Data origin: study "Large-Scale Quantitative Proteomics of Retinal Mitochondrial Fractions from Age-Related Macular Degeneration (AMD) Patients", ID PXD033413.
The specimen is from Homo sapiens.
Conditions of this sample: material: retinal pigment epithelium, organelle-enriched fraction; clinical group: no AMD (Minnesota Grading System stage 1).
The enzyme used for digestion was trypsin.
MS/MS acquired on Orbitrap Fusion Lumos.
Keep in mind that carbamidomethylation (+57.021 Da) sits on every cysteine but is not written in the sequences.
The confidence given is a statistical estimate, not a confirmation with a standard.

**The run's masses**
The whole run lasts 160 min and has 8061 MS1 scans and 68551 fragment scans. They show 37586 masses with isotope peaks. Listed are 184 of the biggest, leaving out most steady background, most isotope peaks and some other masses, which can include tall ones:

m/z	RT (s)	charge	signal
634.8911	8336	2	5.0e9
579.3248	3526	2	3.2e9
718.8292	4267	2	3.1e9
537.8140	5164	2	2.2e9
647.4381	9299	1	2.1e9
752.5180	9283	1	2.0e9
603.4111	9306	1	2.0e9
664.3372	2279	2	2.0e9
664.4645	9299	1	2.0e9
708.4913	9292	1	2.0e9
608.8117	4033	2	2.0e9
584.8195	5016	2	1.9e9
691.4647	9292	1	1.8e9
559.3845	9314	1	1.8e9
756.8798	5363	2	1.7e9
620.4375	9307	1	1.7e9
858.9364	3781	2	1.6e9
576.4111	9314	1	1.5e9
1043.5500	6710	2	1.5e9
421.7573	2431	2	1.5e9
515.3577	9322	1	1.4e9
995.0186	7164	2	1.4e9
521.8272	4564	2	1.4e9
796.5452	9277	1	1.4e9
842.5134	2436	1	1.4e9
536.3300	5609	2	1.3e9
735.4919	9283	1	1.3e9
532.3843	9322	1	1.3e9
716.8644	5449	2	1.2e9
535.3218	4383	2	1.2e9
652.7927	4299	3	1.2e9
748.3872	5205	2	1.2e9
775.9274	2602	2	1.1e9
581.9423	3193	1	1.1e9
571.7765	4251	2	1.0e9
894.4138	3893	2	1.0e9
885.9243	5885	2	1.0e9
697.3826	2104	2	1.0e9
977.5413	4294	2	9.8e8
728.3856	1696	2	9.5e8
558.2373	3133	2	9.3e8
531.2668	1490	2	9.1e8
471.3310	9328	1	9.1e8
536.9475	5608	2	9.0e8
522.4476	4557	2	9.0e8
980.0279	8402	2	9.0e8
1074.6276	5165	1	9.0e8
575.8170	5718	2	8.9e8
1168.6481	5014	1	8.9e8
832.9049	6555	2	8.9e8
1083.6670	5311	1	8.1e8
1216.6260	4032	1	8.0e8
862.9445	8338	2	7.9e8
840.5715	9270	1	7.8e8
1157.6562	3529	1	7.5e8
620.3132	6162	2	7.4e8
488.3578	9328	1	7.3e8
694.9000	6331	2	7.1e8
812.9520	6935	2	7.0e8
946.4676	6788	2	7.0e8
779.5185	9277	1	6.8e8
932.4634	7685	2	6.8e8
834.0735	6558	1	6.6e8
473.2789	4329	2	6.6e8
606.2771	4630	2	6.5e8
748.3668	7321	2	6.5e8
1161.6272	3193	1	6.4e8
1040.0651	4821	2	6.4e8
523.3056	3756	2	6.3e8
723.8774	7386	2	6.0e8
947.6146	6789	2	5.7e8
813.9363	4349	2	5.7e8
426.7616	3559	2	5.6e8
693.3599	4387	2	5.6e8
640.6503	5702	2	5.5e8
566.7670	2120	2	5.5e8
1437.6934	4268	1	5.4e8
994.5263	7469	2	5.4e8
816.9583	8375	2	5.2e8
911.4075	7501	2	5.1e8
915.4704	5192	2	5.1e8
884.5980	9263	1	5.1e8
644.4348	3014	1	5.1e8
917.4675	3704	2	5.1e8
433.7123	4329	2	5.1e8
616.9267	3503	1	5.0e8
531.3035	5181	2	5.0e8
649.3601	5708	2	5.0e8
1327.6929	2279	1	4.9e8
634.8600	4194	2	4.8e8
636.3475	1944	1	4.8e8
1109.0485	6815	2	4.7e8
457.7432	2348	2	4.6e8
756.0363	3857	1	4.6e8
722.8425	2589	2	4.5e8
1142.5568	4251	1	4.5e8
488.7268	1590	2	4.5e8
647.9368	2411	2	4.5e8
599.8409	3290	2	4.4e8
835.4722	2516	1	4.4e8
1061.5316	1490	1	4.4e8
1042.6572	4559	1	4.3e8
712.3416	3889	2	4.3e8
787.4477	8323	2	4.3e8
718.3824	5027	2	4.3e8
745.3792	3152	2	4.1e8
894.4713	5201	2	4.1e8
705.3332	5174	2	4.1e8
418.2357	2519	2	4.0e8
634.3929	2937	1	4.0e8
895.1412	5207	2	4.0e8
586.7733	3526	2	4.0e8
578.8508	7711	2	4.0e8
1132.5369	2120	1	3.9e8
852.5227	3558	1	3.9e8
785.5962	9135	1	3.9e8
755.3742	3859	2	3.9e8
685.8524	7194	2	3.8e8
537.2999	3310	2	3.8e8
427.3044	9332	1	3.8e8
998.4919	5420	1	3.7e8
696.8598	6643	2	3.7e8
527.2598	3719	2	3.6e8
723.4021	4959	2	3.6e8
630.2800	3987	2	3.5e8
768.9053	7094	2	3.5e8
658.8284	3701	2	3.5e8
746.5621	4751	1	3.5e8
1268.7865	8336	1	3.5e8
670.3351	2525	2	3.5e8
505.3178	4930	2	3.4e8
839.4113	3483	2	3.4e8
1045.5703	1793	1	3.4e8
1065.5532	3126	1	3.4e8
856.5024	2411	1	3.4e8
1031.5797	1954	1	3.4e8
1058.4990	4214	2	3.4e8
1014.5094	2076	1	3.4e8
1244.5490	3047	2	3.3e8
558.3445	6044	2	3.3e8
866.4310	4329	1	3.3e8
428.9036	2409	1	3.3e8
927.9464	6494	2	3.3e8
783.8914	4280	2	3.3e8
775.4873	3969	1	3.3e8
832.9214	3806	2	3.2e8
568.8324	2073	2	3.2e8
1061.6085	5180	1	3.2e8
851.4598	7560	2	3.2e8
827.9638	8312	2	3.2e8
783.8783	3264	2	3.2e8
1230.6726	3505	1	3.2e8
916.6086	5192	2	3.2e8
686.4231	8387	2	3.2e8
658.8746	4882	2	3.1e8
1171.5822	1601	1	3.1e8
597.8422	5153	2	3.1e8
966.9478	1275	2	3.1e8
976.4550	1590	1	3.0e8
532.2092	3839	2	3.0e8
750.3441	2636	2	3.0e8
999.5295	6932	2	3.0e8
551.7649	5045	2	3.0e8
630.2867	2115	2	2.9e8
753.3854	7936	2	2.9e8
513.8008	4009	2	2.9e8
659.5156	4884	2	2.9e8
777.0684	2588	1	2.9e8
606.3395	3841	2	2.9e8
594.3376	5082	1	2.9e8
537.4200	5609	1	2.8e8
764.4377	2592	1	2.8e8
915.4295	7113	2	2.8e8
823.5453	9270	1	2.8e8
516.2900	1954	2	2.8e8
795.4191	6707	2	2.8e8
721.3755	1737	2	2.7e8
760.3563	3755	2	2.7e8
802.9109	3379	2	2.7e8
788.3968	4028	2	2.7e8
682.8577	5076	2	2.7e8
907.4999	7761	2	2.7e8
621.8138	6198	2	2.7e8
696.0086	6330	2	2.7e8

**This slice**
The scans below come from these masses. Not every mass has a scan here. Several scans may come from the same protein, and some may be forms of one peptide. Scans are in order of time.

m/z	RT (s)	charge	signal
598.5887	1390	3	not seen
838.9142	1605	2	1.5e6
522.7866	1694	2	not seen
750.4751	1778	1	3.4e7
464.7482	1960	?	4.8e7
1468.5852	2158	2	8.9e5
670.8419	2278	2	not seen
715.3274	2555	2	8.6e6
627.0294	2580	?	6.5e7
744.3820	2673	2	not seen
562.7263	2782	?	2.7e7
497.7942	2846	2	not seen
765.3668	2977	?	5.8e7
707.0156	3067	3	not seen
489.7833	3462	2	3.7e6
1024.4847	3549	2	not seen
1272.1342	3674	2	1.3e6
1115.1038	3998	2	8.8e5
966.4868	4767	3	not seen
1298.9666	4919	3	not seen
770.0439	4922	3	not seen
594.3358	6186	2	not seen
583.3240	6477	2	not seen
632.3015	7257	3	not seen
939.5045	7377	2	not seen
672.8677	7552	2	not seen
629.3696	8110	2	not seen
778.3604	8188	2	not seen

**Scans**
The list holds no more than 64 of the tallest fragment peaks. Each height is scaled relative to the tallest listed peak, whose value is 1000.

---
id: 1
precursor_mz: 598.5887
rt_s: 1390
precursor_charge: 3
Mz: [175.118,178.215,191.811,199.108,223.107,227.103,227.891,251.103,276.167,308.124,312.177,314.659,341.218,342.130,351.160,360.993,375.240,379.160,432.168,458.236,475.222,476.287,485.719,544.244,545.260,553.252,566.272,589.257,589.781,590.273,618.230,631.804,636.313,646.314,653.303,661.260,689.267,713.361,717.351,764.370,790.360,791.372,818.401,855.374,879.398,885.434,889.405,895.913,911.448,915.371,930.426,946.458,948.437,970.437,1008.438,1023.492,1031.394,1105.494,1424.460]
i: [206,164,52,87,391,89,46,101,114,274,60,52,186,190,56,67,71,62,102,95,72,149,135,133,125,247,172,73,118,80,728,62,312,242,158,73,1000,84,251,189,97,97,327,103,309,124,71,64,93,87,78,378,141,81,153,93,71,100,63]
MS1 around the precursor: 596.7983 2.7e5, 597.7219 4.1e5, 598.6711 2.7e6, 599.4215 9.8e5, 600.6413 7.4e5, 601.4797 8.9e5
Annotated peaks:
175.118	y1
199.108	int PE-CO
227.103	int PE
276.167	y2
342.130	int PED
375.240	y3
432.168	b3
476.287	y4
544.244	y9-H2O(2+)
553.252	y9(2+)
618.230	b5
636.313	y5
689.267	b6
764.370	y6
879.398	y7
915.371	b8
1008.438	y8
1105.494	y9
Peptide: RCDADAPEDQCTVTR [99%]

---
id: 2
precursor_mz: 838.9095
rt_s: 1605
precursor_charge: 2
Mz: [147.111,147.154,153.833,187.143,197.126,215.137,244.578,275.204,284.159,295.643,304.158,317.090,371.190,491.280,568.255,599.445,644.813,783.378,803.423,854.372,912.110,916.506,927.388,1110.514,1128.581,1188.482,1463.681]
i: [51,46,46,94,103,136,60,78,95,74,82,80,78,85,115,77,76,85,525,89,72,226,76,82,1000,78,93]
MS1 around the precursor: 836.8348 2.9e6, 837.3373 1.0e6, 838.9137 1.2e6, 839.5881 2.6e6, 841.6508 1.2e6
Annotated peaks:
147.111	y1
187.143	a2
197.126	b2-H2O
215.137	b2
275.204	y2
284.159	b3-H2O
371.190	b4-H2O
491.280	y4
644.813	y11(2+)
803.423	y7
916.506	y8
1128.581	y10
Peptide: LTSSCPDLPSQTDKK [99%]

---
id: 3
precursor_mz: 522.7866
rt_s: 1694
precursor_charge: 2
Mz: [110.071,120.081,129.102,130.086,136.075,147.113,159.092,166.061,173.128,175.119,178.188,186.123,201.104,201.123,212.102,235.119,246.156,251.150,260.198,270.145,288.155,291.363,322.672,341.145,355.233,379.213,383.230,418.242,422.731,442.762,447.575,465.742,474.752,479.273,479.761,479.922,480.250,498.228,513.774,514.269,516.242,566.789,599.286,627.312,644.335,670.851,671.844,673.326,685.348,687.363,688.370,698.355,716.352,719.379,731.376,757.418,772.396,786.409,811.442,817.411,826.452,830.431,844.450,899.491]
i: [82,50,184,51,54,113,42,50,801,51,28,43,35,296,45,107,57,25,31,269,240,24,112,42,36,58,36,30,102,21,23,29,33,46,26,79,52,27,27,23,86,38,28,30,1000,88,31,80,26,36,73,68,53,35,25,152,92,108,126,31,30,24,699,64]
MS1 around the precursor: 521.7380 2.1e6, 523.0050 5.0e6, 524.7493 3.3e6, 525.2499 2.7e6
Annotated peaks:
129.102	y1-H2O
130.086	y1-NH3
147.113	y1
173.128	a2
201.123	b2
270.145	b3-H2O
288.155	b3
322.672	y5(2+)
379.213	y6(2+)
383.230	b4-H2O
418.242	y3
422.731	y7(2+)
479.273	y8(2+)
498.228	int PERD
514.269	precursor-NH3(2+)
627.312	y5-NH3
644.335	y5
757.418	y6
844.450	y7
Peptide: SLSLPERDK [99%]

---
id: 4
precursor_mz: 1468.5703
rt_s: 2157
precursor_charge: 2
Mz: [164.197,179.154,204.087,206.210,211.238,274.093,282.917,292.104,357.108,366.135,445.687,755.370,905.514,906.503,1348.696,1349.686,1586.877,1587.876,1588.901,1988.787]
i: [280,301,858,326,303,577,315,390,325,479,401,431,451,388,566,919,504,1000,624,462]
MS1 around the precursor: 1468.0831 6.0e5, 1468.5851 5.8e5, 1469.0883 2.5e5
Annotated peaks: nothing assigned
Peptide: unidentified

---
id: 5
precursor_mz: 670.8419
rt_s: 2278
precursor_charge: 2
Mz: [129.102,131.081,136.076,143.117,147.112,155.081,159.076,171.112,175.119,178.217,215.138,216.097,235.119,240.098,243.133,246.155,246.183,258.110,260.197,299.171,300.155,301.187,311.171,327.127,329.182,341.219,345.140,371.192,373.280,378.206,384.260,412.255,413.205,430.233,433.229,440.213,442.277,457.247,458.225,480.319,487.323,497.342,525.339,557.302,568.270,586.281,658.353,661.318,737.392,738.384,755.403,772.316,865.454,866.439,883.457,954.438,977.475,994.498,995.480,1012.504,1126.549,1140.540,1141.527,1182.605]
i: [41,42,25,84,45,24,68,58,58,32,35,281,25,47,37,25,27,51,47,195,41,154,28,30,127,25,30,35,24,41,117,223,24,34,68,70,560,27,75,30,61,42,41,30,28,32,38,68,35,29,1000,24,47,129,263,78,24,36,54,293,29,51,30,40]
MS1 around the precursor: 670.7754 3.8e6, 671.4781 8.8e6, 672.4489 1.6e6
Annotated peaks:
131.081	a2
143.117	int GL-CO
159.076	b2
171.112	int GL
175.119	y1
215.138	int LE-CO
216.097	b3
240.098	int EQ-H2O
243.133	int LE
246.155	y2
258.110	int EQ
300.155	int GLE
301.187	a4
311.171	b4-H2O
329.182	b4
371.192	int LEQ
378.206	y7(2+)
413.205	int TDPV
433.229	y8-H2O(2+)
440.213	b5-H2O
442.277	y4
458.225	b5
557.302	y5
568.270	b6-H2O
586.281	b6
658.353	y6
737.392	y7-H2O
738.384	y7-NH3
755.403	y7
865.454	y8-H2O
866.439	y8-NH3
883.457	y8
994.498	y9-H2O
995.480	y9-NH3
1012.504	y9
1182.605	y11
Peptide: SAGLEQPTDPVAR [99%]

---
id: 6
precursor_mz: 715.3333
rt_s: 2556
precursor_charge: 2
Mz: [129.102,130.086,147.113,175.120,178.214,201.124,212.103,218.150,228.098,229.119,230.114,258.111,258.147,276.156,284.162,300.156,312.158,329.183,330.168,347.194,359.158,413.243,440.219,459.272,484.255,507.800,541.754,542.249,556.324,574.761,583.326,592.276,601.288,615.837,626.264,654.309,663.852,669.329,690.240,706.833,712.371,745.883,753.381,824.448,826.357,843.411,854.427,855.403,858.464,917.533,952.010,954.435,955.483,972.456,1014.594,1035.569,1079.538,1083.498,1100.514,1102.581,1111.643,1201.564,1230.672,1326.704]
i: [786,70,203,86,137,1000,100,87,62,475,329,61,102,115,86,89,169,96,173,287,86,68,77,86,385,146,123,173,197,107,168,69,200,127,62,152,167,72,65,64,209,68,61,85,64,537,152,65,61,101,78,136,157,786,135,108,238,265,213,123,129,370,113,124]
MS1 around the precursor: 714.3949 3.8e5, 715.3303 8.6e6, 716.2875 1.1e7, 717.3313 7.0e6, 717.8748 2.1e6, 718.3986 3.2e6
Annotated peaks:
129.102	y1-H2O
130.086	y1-NH3
147.113	y1
201.124	a2
212.103	int TQ-H2O
229.119	b2
230.114	int TQ
258.111	int QE
258.147	y2-H2O
276.156	y2
312.158	b3-H2O
329.183	y3-H2O
330.168	b3
347.194	y3
359.158	int TQE
440.219	b4-H2O
484.255	y4
541.754	y9-H2O(2+)
542.249	b9(2+)
583.326	y5
592.276	y10-H2O(2+)
601.288	y10(2+)
706.833	precursor-NH3(2+)
712.371	y6
843.411	y7
954.435	y8-H2O
972.456	y8
1083.498	b9
1100.514	y9
1201.564	y10
Peptide: DLTQEMEVHAEK [99%]

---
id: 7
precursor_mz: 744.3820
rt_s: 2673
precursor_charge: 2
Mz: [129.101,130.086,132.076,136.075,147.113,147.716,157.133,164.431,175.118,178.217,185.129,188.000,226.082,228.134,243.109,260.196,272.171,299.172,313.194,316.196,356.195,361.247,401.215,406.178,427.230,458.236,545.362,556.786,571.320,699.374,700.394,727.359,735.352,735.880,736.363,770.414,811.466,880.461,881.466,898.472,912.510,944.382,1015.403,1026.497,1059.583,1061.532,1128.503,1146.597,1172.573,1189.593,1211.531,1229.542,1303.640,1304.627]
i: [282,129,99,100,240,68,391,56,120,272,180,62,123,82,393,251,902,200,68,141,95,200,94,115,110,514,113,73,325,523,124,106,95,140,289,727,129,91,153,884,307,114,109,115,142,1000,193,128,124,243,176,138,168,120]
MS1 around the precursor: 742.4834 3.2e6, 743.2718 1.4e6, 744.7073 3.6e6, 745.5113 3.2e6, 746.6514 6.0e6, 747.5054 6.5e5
Annotated peaks:
136.075	imm(Y)
157.133	a2
175.118	y1
185.129	b2
228.134	int LN
243.109	int NQ
272.171	y2
299.172	b3
356.195	int LNQ
401.215	y3
427.230	b4
458.236	y4
571.320	y5
699.374	y6
770.414	y7
880.461	y8-H2O
898.472	y8
1061.532	y9
1172.573	y10-NH3
1189.593	y10
1303.640	y11
Peptide: ALNQYQAQLGEPR [99%]

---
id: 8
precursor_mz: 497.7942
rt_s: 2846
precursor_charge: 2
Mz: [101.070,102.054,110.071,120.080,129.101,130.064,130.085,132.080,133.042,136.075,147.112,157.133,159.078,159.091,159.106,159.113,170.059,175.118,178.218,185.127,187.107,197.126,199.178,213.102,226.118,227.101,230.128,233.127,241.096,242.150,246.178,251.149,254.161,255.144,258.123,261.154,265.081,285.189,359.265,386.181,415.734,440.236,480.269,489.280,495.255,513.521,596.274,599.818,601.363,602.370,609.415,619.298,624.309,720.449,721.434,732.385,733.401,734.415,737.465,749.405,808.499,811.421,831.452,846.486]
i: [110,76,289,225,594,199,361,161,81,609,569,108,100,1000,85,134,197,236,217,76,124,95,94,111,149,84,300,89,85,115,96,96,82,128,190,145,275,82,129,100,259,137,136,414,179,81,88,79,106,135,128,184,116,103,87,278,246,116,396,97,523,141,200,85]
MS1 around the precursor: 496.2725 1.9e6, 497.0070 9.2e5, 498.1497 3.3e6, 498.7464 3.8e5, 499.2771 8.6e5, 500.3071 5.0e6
Annotated peaks:
101.070	imm(Q)
110.071	imm(H)
129.101	y1-H2O
130.085	y1-NH3
147.112	y1
159.091	imm(W)
230.128	a2
242.150	int QI
246.178	y2
251.149	int IH
258.123	b2
359.265	y3
386.181	b3
415.734	b7-H2O(2+)
489.280	precursor-NH3(2+)
609.415	y5
619.298	b5-NH3
720.449	y6-NH3
732.385	b6-NH3
737.465	y6
749.405	b6
808.499	y7
831.452	b7-NH3
Peptide: WAQIHLVK [99%]

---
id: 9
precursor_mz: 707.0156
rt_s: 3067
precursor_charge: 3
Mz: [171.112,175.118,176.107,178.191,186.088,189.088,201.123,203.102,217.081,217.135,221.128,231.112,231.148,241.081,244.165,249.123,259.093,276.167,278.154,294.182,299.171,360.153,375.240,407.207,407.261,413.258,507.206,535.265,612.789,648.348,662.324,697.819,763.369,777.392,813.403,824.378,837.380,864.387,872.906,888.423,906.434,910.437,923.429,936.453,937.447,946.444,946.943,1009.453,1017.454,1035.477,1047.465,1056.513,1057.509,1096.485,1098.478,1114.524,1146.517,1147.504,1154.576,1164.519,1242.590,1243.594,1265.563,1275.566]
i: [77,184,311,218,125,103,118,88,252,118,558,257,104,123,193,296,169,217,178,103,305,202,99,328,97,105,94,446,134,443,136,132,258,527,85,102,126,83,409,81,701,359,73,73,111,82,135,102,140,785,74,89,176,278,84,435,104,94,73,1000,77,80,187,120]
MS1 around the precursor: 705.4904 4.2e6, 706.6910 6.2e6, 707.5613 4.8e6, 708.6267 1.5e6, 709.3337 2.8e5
Annotated peaks:
276.167	b5-H2O(2+)
278.154	y2
375.240	b3
407.207	b7(2+)
813.403	b7
824.378	y14(2+)
837.380	y7
864.387	y15-NH3(2+)
872.906	y15(2+)
936.453	y8
937.447	y16-H2O(2+)
946.444	y16(2+)
946.943	y16(2+) 13C
1047.465	y9-NH3
Peptide: KVFPPDEIEQVSNKDDMK [90%]
Probable co-eluting peptide: FTEEEELQMTR (2+, m/z 706.82): y1 175.118, b2 249.123, b4 507.206, y4 535.265, y5 648.348, y6 777.392, y7 906.434, y8 1035.477, y9 1164.519, y10 1265.563

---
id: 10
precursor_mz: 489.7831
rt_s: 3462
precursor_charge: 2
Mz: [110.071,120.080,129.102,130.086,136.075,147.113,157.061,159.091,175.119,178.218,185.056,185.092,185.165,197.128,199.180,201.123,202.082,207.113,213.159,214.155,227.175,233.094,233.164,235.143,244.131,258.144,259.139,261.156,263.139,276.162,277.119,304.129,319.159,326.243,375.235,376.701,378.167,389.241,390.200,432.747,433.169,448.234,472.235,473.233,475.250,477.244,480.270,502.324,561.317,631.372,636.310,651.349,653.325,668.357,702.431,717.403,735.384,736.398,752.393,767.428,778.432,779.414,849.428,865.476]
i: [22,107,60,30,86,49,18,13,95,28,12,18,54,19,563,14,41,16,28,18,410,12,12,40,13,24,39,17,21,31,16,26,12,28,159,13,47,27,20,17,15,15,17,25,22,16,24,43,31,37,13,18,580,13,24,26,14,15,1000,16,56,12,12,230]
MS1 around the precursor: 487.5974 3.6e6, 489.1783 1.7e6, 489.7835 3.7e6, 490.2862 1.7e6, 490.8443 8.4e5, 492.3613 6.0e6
Annotated peaks:
136.075	imm(Y)
175.119	y1
185.165	int LV-CO
199.180	a2
201.123	int VT
213.159	int LV
227.175	b2
235.143	int VY-CO
259.139	y2-NH3
263.139	int VY
326.243	b3
375.235	y3
376.701	y6(2+)
378.167	int VYD
473.233	y4-NH3
653.325	y5
752.393	y6
865.476	y7
Peptide: ILVYDVTR [99%]

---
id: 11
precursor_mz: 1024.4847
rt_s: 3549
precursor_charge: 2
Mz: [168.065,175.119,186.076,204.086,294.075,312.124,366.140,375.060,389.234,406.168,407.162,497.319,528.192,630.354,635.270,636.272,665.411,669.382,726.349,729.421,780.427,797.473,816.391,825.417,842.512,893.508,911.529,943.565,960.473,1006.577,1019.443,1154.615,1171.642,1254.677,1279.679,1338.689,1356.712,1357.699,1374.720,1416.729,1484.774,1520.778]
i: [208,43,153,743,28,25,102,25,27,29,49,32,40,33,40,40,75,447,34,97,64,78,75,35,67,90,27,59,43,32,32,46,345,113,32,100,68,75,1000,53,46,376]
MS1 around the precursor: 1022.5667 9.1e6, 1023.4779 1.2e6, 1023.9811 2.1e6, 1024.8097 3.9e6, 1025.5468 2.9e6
Annotated peaks:
168.065	ox HexNAc-2H2O
175.119	y1
186.076	ox HexNAc-H2O
204.086	ox HexNAc
312.124	b3-H2O
366.140	ox HexHexNAc
528.192	ox Hex2HexNAc
630.354	y5
729.421	y6
842.512	y7
943.565	y8
1171.642	Y0
1374.720	Y1
1520.778	Y1+Fuc
Peptide: N(HexNAc2Hex2Fuc1)NTIVNELVR [90%]

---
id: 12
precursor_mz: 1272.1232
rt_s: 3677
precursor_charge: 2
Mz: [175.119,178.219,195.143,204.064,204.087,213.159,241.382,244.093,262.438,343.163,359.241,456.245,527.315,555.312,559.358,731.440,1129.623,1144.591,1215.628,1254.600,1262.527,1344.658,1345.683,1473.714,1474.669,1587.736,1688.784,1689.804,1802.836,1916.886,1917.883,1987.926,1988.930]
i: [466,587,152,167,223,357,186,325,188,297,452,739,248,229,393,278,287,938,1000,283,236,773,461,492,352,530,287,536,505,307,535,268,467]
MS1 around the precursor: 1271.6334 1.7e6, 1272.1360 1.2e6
Annotated peaks: nothing assigned
Peptide: unknown

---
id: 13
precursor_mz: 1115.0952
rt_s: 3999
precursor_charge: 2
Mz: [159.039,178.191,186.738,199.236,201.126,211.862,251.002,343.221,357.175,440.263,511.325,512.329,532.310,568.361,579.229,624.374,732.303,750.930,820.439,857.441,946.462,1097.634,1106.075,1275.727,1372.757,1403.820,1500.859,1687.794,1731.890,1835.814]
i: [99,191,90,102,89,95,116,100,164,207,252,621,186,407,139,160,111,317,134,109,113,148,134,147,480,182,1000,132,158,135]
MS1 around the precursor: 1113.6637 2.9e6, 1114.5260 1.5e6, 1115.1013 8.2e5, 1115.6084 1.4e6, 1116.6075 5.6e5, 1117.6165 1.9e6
Annotated peaks: nothing assigned
Peptide: unidentified

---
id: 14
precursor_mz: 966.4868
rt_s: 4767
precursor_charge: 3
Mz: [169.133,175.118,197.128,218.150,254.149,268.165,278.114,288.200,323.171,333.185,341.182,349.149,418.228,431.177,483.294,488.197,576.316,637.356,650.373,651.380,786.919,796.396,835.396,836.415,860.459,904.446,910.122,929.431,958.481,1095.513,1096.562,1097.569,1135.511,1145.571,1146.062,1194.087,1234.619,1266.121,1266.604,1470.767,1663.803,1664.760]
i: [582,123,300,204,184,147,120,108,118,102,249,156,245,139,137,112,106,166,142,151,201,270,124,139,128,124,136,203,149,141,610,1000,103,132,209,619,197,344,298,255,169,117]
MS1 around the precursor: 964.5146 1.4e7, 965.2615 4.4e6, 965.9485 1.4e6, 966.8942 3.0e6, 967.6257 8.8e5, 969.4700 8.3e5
Annotated peaks:
218.150	y2
254.149	int PVG
268.165	b3
341.182	int PVGS
418.228	y4
637.356	int PPESII
860.459	y8
958.481	y9-NH3
1145.571	y21(2+)
1146.062	y21(2+) 13C
1194.087	y22(2+)
1266.121	y24(2+)
1663.803	y15
Peptide: GLPVGSPPESIISPHHTSEDSELIAEAK [90%]

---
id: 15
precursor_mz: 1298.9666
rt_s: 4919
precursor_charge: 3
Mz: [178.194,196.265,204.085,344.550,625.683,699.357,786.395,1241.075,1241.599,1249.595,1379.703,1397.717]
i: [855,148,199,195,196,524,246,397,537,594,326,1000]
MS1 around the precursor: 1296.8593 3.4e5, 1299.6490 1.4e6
Annotated peaks:
699.357	y12(2+)
1241.075	b23-NH3(2+)
1241.599	y11
1249.595	b23(2+)
1379.703	y12-H2O
1397.717	y12
Peptide: ACNKAVAGEFSEPVTLETPAFMFRLDASTSHQNLR [40%]

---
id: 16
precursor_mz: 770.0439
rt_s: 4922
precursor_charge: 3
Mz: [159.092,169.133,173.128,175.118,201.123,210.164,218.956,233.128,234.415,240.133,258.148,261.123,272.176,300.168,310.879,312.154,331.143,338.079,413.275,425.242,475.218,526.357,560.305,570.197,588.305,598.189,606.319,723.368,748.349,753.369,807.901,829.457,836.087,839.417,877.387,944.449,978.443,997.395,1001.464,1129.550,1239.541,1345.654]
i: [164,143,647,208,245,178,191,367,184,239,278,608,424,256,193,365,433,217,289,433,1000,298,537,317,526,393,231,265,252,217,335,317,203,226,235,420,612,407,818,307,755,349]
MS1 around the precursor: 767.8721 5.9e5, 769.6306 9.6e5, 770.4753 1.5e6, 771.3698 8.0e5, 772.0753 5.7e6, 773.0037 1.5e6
Annotated peaks:
173.128	a2
175.118	y1
201.123	b2
240.133	b3-H2O
258.148	b3
331.143	int LCG
807.901	y15(2+)
944.449	y8
1001.464	y9
1129.550	y10
1345.654	y12
Peptide: SLGYLCGLVSEKGPNSEDLNR [90%]

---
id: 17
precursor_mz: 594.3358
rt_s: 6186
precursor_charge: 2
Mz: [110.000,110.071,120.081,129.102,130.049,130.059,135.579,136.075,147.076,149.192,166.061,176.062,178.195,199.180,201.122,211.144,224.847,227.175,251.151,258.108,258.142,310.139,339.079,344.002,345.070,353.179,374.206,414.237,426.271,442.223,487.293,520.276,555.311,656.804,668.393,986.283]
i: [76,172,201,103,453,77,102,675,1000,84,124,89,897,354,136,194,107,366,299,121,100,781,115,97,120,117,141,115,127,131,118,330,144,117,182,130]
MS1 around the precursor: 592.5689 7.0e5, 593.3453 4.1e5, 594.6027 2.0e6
Annotated peaks:
130.049	y1-NH3
136.075	imm(Y)
147.076	y1
199.180	a2
211.144	int PL
227.175	b2
258.108	int QE
310.139	y2
374.206	int PLY
426.271	int LIAQ
520.276	y4
668.393	b6
Peptide: LLIAQEPLYQ [75%]

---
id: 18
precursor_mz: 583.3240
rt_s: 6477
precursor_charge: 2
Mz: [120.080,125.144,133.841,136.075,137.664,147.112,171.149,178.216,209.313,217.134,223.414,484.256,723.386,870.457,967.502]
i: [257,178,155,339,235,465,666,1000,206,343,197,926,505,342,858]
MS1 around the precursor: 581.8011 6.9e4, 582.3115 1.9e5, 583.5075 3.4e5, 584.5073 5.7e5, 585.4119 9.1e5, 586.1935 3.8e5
Annotated peaks:
120.080	imm(F)
147.112	y1
171.149	a2
484.256	y8(2+)
723.386	y6
870.457	y7
967.502	y8
Peptide: VVPFCGVFLK [90%]

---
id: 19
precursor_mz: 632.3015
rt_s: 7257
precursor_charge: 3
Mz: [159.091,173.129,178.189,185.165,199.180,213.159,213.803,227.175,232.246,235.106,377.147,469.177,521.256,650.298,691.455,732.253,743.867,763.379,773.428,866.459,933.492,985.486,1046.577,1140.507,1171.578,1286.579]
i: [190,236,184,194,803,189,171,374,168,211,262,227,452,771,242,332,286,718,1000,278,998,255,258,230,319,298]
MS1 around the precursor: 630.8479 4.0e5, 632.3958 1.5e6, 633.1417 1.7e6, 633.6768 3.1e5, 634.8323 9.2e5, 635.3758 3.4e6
Annotated peaks:
521.256	y5
650.298	y6
732.253	b7-H2O
763.379	y7
933.492	y9
1046.577	y10
Peptide: MEEDGSTVLGLLESSAEK [90%]

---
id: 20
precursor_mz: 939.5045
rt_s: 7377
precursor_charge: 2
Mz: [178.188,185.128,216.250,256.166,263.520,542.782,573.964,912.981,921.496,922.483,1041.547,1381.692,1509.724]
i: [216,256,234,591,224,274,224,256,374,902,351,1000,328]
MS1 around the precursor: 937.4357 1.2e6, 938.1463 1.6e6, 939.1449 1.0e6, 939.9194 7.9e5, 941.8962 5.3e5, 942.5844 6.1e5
Annotated peaks:
185.128	b2
256.166	b3
1041.547	y9
1381.692	y12
Peptide: AIALQPENPMAHFLLGR [90%]

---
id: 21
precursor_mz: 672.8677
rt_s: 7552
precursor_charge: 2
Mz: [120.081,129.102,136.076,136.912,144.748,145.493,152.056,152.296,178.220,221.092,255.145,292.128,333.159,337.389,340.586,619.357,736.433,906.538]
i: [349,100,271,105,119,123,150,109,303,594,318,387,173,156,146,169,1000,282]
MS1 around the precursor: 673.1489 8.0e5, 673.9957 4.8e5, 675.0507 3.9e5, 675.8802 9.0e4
Annotated peaks:
120.081	imm(F)
136.076	imm(Y)
221.092	b2
255.145	y2
292.128	b3
619.357	int PITVAH
736.433	y7
906.538	y9
Peptide: YGAFGLPITVAHV [90%]

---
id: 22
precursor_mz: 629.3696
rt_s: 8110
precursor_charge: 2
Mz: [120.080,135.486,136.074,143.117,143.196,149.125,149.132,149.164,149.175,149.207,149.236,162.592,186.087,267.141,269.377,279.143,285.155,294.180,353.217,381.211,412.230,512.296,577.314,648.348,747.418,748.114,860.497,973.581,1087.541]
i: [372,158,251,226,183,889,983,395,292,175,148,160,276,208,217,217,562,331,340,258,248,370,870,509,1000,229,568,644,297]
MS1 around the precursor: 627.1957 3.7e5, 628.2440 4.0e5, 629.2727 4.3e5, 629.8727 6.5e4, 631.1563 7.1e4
Annotated peaks:
120.080	imm(F)
186.087	b2
267.141	b3-H2O
285.155	b3
294.180	y2
381.211	b4-NH3
577.314	y4
648.348	y5
747.418	y6
860.497	y7
973.581	y8
Peptide: QGVLLVAPWFK [99%]

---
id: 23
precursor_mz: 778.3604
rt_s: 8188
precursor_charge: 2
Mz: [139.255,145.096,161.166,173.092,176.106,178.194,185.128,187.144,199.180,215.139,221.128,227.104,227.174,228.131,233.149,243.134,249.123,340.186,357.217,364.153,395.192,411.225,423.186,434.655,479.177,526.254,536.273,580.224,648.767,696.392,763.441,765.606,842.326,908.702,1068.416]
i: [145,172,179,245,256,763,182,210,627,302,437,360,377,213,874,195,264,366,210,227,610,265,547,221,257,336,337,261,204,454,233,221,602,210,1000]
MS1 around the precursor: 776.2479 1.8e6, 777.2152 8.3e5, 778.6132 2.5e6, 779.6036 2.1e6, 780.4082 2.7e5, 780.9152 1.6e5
Annotated peaks:
215.139	y2-H2O
221.128	a2
233.149	y2
249.123	b2
340.186	int PEL
357.217	y4-H2O
364.153	b3
411.225	int PELA
479.177	b4
580.224	b5
696.392	y7-H2O
842.326	b7
1068.416	b9
Peptide: FTDDTFDPELAATI [99%]

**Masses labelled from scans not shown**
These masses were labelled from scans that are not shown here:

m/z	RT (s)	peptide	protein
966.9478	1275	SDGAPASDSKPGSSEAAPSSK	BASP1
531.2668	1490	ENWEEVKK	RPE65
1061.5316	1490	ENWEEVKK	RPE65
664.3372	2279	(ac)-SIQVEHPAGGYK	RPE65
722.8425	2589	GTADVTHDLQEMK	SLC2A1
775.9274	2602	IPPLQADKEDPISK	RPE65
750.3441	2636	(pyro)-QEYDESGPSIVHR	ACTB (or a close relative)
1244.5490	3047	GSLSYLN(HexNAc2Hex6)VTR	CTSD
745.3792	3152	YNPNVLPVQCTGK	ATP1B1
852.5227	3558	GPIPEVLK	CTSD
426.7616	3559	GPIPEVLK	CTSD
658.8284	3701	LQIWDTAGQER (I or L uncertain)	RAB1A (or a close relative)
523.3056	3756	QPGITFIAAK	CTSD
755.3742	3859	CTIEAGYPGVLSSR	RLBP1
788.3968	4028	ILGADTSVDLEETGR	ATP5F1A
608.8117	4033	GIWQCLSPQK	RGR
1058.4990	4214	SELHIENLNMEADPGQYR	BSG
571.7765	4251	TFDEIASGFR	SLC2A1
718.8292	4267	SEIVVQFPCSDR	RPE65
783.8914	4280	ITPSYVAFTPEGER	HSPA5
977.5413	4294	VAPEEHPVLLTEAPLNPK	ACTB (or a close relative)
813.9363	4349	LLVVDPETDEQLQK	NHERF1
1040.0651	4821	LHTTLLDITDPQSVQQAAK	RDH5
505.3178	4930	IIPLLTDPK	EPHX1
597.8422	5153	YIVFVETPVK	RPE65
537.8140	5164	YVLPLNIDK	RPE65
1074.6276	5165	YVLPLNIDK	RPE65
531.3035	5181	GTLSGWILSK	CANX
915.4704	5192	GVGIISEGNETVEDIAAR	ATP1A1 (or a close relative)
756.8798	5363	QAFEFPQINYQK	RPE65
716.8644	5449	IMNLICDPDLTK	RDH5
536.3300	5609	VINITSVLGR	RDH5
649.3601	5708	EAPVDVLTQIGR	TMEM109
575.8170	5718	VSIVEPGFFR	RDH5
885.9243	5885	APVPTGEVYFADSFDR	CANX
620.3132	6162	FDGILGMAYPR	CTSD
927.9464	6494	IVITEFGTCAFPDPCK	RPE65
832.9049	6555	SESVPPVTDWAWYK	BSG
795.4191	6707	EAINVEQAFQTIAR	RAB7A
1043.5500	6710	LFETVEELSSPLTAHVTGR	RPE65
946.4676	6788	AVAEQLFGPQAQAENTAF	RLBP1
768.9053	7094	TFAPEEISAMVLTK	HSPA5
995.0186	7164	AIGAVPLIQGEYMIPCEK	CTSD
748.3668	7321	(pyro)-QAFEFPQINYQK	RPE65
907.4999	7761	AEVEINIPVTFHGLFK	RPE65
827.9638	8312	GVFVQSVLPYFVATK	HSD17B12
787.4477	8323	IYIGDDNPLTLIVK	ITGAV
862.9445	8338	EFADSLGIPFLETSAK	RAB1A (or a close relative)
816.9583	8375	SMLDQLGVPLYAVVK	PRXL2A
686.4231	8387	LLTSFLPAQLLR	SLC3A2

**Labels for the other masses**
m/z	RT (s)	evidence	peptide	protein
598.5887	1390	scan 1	RCDADAPEDQCTVTR	LMBRD1
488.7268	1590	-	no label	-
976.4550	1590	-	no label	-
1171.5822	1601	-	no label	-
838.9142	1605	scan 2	LTSSCPDLPSQTDKK	STX17
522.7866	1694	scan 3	SLSLPERDK	UTRN
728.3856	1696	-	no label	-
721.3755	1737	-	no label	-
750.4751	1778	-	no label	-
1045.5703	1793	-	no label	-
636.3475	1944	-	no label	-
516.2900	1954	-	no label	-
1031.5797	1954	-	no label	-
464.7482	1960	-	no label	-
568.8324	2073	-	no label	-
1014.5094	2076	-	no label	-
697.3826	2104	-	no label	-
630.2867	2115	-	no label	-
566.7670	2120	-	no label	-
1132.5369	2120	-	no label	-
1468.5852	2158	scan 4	no label	-
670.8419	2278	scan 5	SAGLEQPTDPVAR	TACC1
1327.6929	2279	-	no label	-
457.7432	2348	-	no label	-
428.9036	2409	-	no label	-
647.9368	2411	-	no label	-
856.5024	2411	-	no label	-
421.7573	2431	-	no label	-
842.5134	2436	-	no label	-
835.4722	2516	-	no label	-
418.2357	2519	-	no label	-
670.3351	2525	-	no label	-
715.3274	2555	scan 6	DLTQEMEVHAEK	UTRN
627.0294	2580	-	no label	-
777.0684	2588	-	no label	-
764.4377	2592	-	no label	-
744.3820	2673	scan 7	ALNQYQAQLGEPR	P3H3
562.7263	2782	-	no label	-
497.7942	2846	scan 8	WAQIHLVK	MAN2B1
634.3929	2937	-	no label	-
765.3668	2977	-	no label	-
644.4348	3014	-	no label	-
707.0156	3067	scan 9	KVFPPDEIEQVSNKDDMK	MTCH1
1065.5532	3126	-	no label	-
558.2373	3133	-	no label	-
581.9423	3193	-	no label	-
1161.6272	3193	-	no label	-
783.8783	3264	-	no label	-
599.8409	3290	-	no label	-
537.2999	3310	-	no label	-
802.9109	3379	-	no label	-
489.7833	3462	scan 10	ILVYDVTR	RAB18
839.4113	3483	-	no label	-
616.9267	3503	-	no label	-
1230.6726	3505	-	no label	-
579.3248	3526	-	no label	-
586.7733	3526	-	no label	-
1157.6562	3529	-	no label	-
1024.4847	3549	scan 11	N(HexNAc2Hex2Fuc1)NTIVNELVR	GAA
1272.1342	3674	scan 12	no label	-
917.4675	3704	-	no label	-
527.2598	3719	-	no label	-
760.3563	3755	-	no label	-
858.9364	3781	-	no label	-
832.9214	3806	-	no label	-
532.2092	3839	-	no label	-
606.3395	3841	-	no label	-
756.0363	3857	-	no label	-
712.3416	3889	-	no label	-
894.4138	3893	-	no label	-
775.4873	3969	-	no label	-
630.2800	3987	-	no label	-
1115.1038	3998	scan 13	no label	-
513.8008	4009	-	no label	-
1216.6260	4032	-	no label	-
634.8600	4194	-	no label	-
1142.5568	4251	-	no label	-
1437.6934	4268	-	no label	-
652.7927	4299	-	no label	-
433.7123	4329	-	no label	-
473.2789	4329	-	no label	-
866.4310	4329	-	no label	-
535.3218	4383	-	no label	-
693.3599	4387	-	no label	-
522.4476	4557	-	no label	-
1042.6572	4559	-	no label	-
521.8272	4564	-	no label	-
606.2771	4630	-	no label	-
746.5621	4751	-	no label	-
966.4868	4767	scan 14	GLPVGSPPESIISPHHTSEDSELIAEAK	UTRN
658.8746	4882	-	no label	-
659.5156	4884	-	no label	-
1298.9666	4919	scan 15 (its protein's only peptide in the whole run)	ACNKAVAGEFSEPVTLETPAFMFRLDASTSHQNLR (only a guess)	FSD1, if the peptide is right (rests on one peptide)
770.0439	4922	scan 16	SLGYLCGLVSEKGPNSEDLNR	TRAPPC10
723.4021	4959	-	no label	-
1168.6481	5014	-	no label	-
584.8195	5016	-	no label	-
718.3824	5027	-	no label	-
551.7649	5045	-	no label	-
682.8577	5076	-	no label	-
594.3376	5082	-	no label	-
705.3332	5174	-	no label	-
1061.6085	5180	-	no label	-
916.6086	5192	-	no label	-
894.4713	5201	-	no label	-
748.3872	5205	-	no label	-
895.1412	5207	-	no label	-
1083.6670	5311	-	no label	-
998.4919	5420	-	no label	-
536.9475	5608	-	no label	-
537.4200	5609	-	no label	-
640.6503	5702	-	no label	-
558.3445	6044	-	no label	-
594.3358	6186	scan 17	LLIAQEPLYQ (uncertain)	UTRN, if the peptide is right
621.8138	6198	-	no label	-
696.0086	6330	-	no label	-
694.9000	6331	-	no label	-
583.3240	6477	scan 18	VVPFCGVFLK	PLCE1
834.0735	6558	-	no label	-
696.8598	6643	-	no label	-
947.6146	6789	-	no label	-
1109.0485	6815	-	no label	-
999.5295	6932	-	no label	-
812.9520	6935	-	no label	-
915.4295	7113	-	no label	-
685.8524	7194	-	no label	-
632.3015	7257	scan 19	MEEDGSTVLGLLESSAEK	TACC1
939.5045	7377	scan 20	AIALQPENPMAHFLLGR	RMDN3
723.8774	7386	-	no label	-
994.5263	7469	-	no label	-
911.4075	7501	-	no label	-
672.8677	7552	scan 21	YGAFGLPITVAHV	GSTK1
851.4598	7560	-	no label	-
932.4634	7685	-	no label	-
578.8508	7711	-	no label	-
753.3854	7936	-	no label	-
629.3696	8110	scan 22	QGVLLVAPWFK	SLC23A2
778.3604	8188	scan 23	FTDDTFDPELAATI	RAB18
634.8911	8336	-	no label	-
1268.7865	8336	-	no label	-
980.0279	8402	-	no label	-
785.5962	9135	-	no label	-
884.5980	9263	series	probably an ethoxylated polymer, in a series with steps of C2H4O	-
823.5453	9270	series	probably an ethoxylated polymer, in a series with steps of C2H4O	-
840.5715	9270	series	probably an ethoxylated polymer, in a series with steps of C2H4O	-
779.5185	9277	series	probably an ethoxylated polymer, in a series with steps of C2H4O	-
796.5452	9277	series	probably an ethoxylated polymer, in a series with steps of C2H4O	-
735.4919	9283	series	probably an ethoxylated polymer, in a series with steps of C2H4O	-
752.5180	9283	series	probably an ethoxylated polymer, in a series with steps of C2H4O	-
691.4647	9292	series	probably an ethoxylated polymer, in a series with steps of C2H4O	-
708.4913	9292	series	probably an ethoxylated polymer, in a series with steps of C2H4O	-
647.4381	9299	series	probably an ethoxylated polymer, in a series with steps of C2H4O	-
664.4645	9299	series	probably an ethoxylated polymer, in a series with steps of C2H4O	-
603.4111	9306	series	probably an ethoxylated polymer, in a series with steps of C2H4O	-
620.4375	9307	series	probably an ethoxylated polymer, in a series with steps of C2H4O	-
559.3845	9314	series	probably an ethoxylated polymer, in a series with steps of C2H4O	-
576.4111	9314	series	probably an ethoxylated polymer, in a series with steps of C2H4O	-
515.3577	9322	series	probably an ethoxylated polymer, in a series with steps of C2H4O	-
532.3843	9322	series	probably an ethoxylated polymer, in a series with steps of C2H4O	-
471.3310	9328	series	probably an ethoxylated polymer, in a series with steps of C2H4O	-
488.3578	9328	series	probably an ethoxylated polymer, in a series with steps of C2H4O	-
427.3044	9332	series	probably an ethoxylated polymer, in a series with steps of C2H4O	-

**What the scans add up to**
- Scans 3, 6 and 14: 3 peptides of Utrophin (UTRN, P46939). These scans cover residues 2124-2135, 2151-2159 and 3292-3319 of its 3433 residues. Scan 17 may belong here too.
- Scans 5 and 19: 2 peptides of Transforming acidic coiled-coil-containing protein 1 (TACC1, O75410). These scans cover residues 361-373 and 563-580 of its 805 residues.
- Scans 10 and 23: 2 peptides of Ras-related protein Rab-18 (RAB18, Q9NP72). These scans cover residues 28-41 and 85-92 of its 206 residues.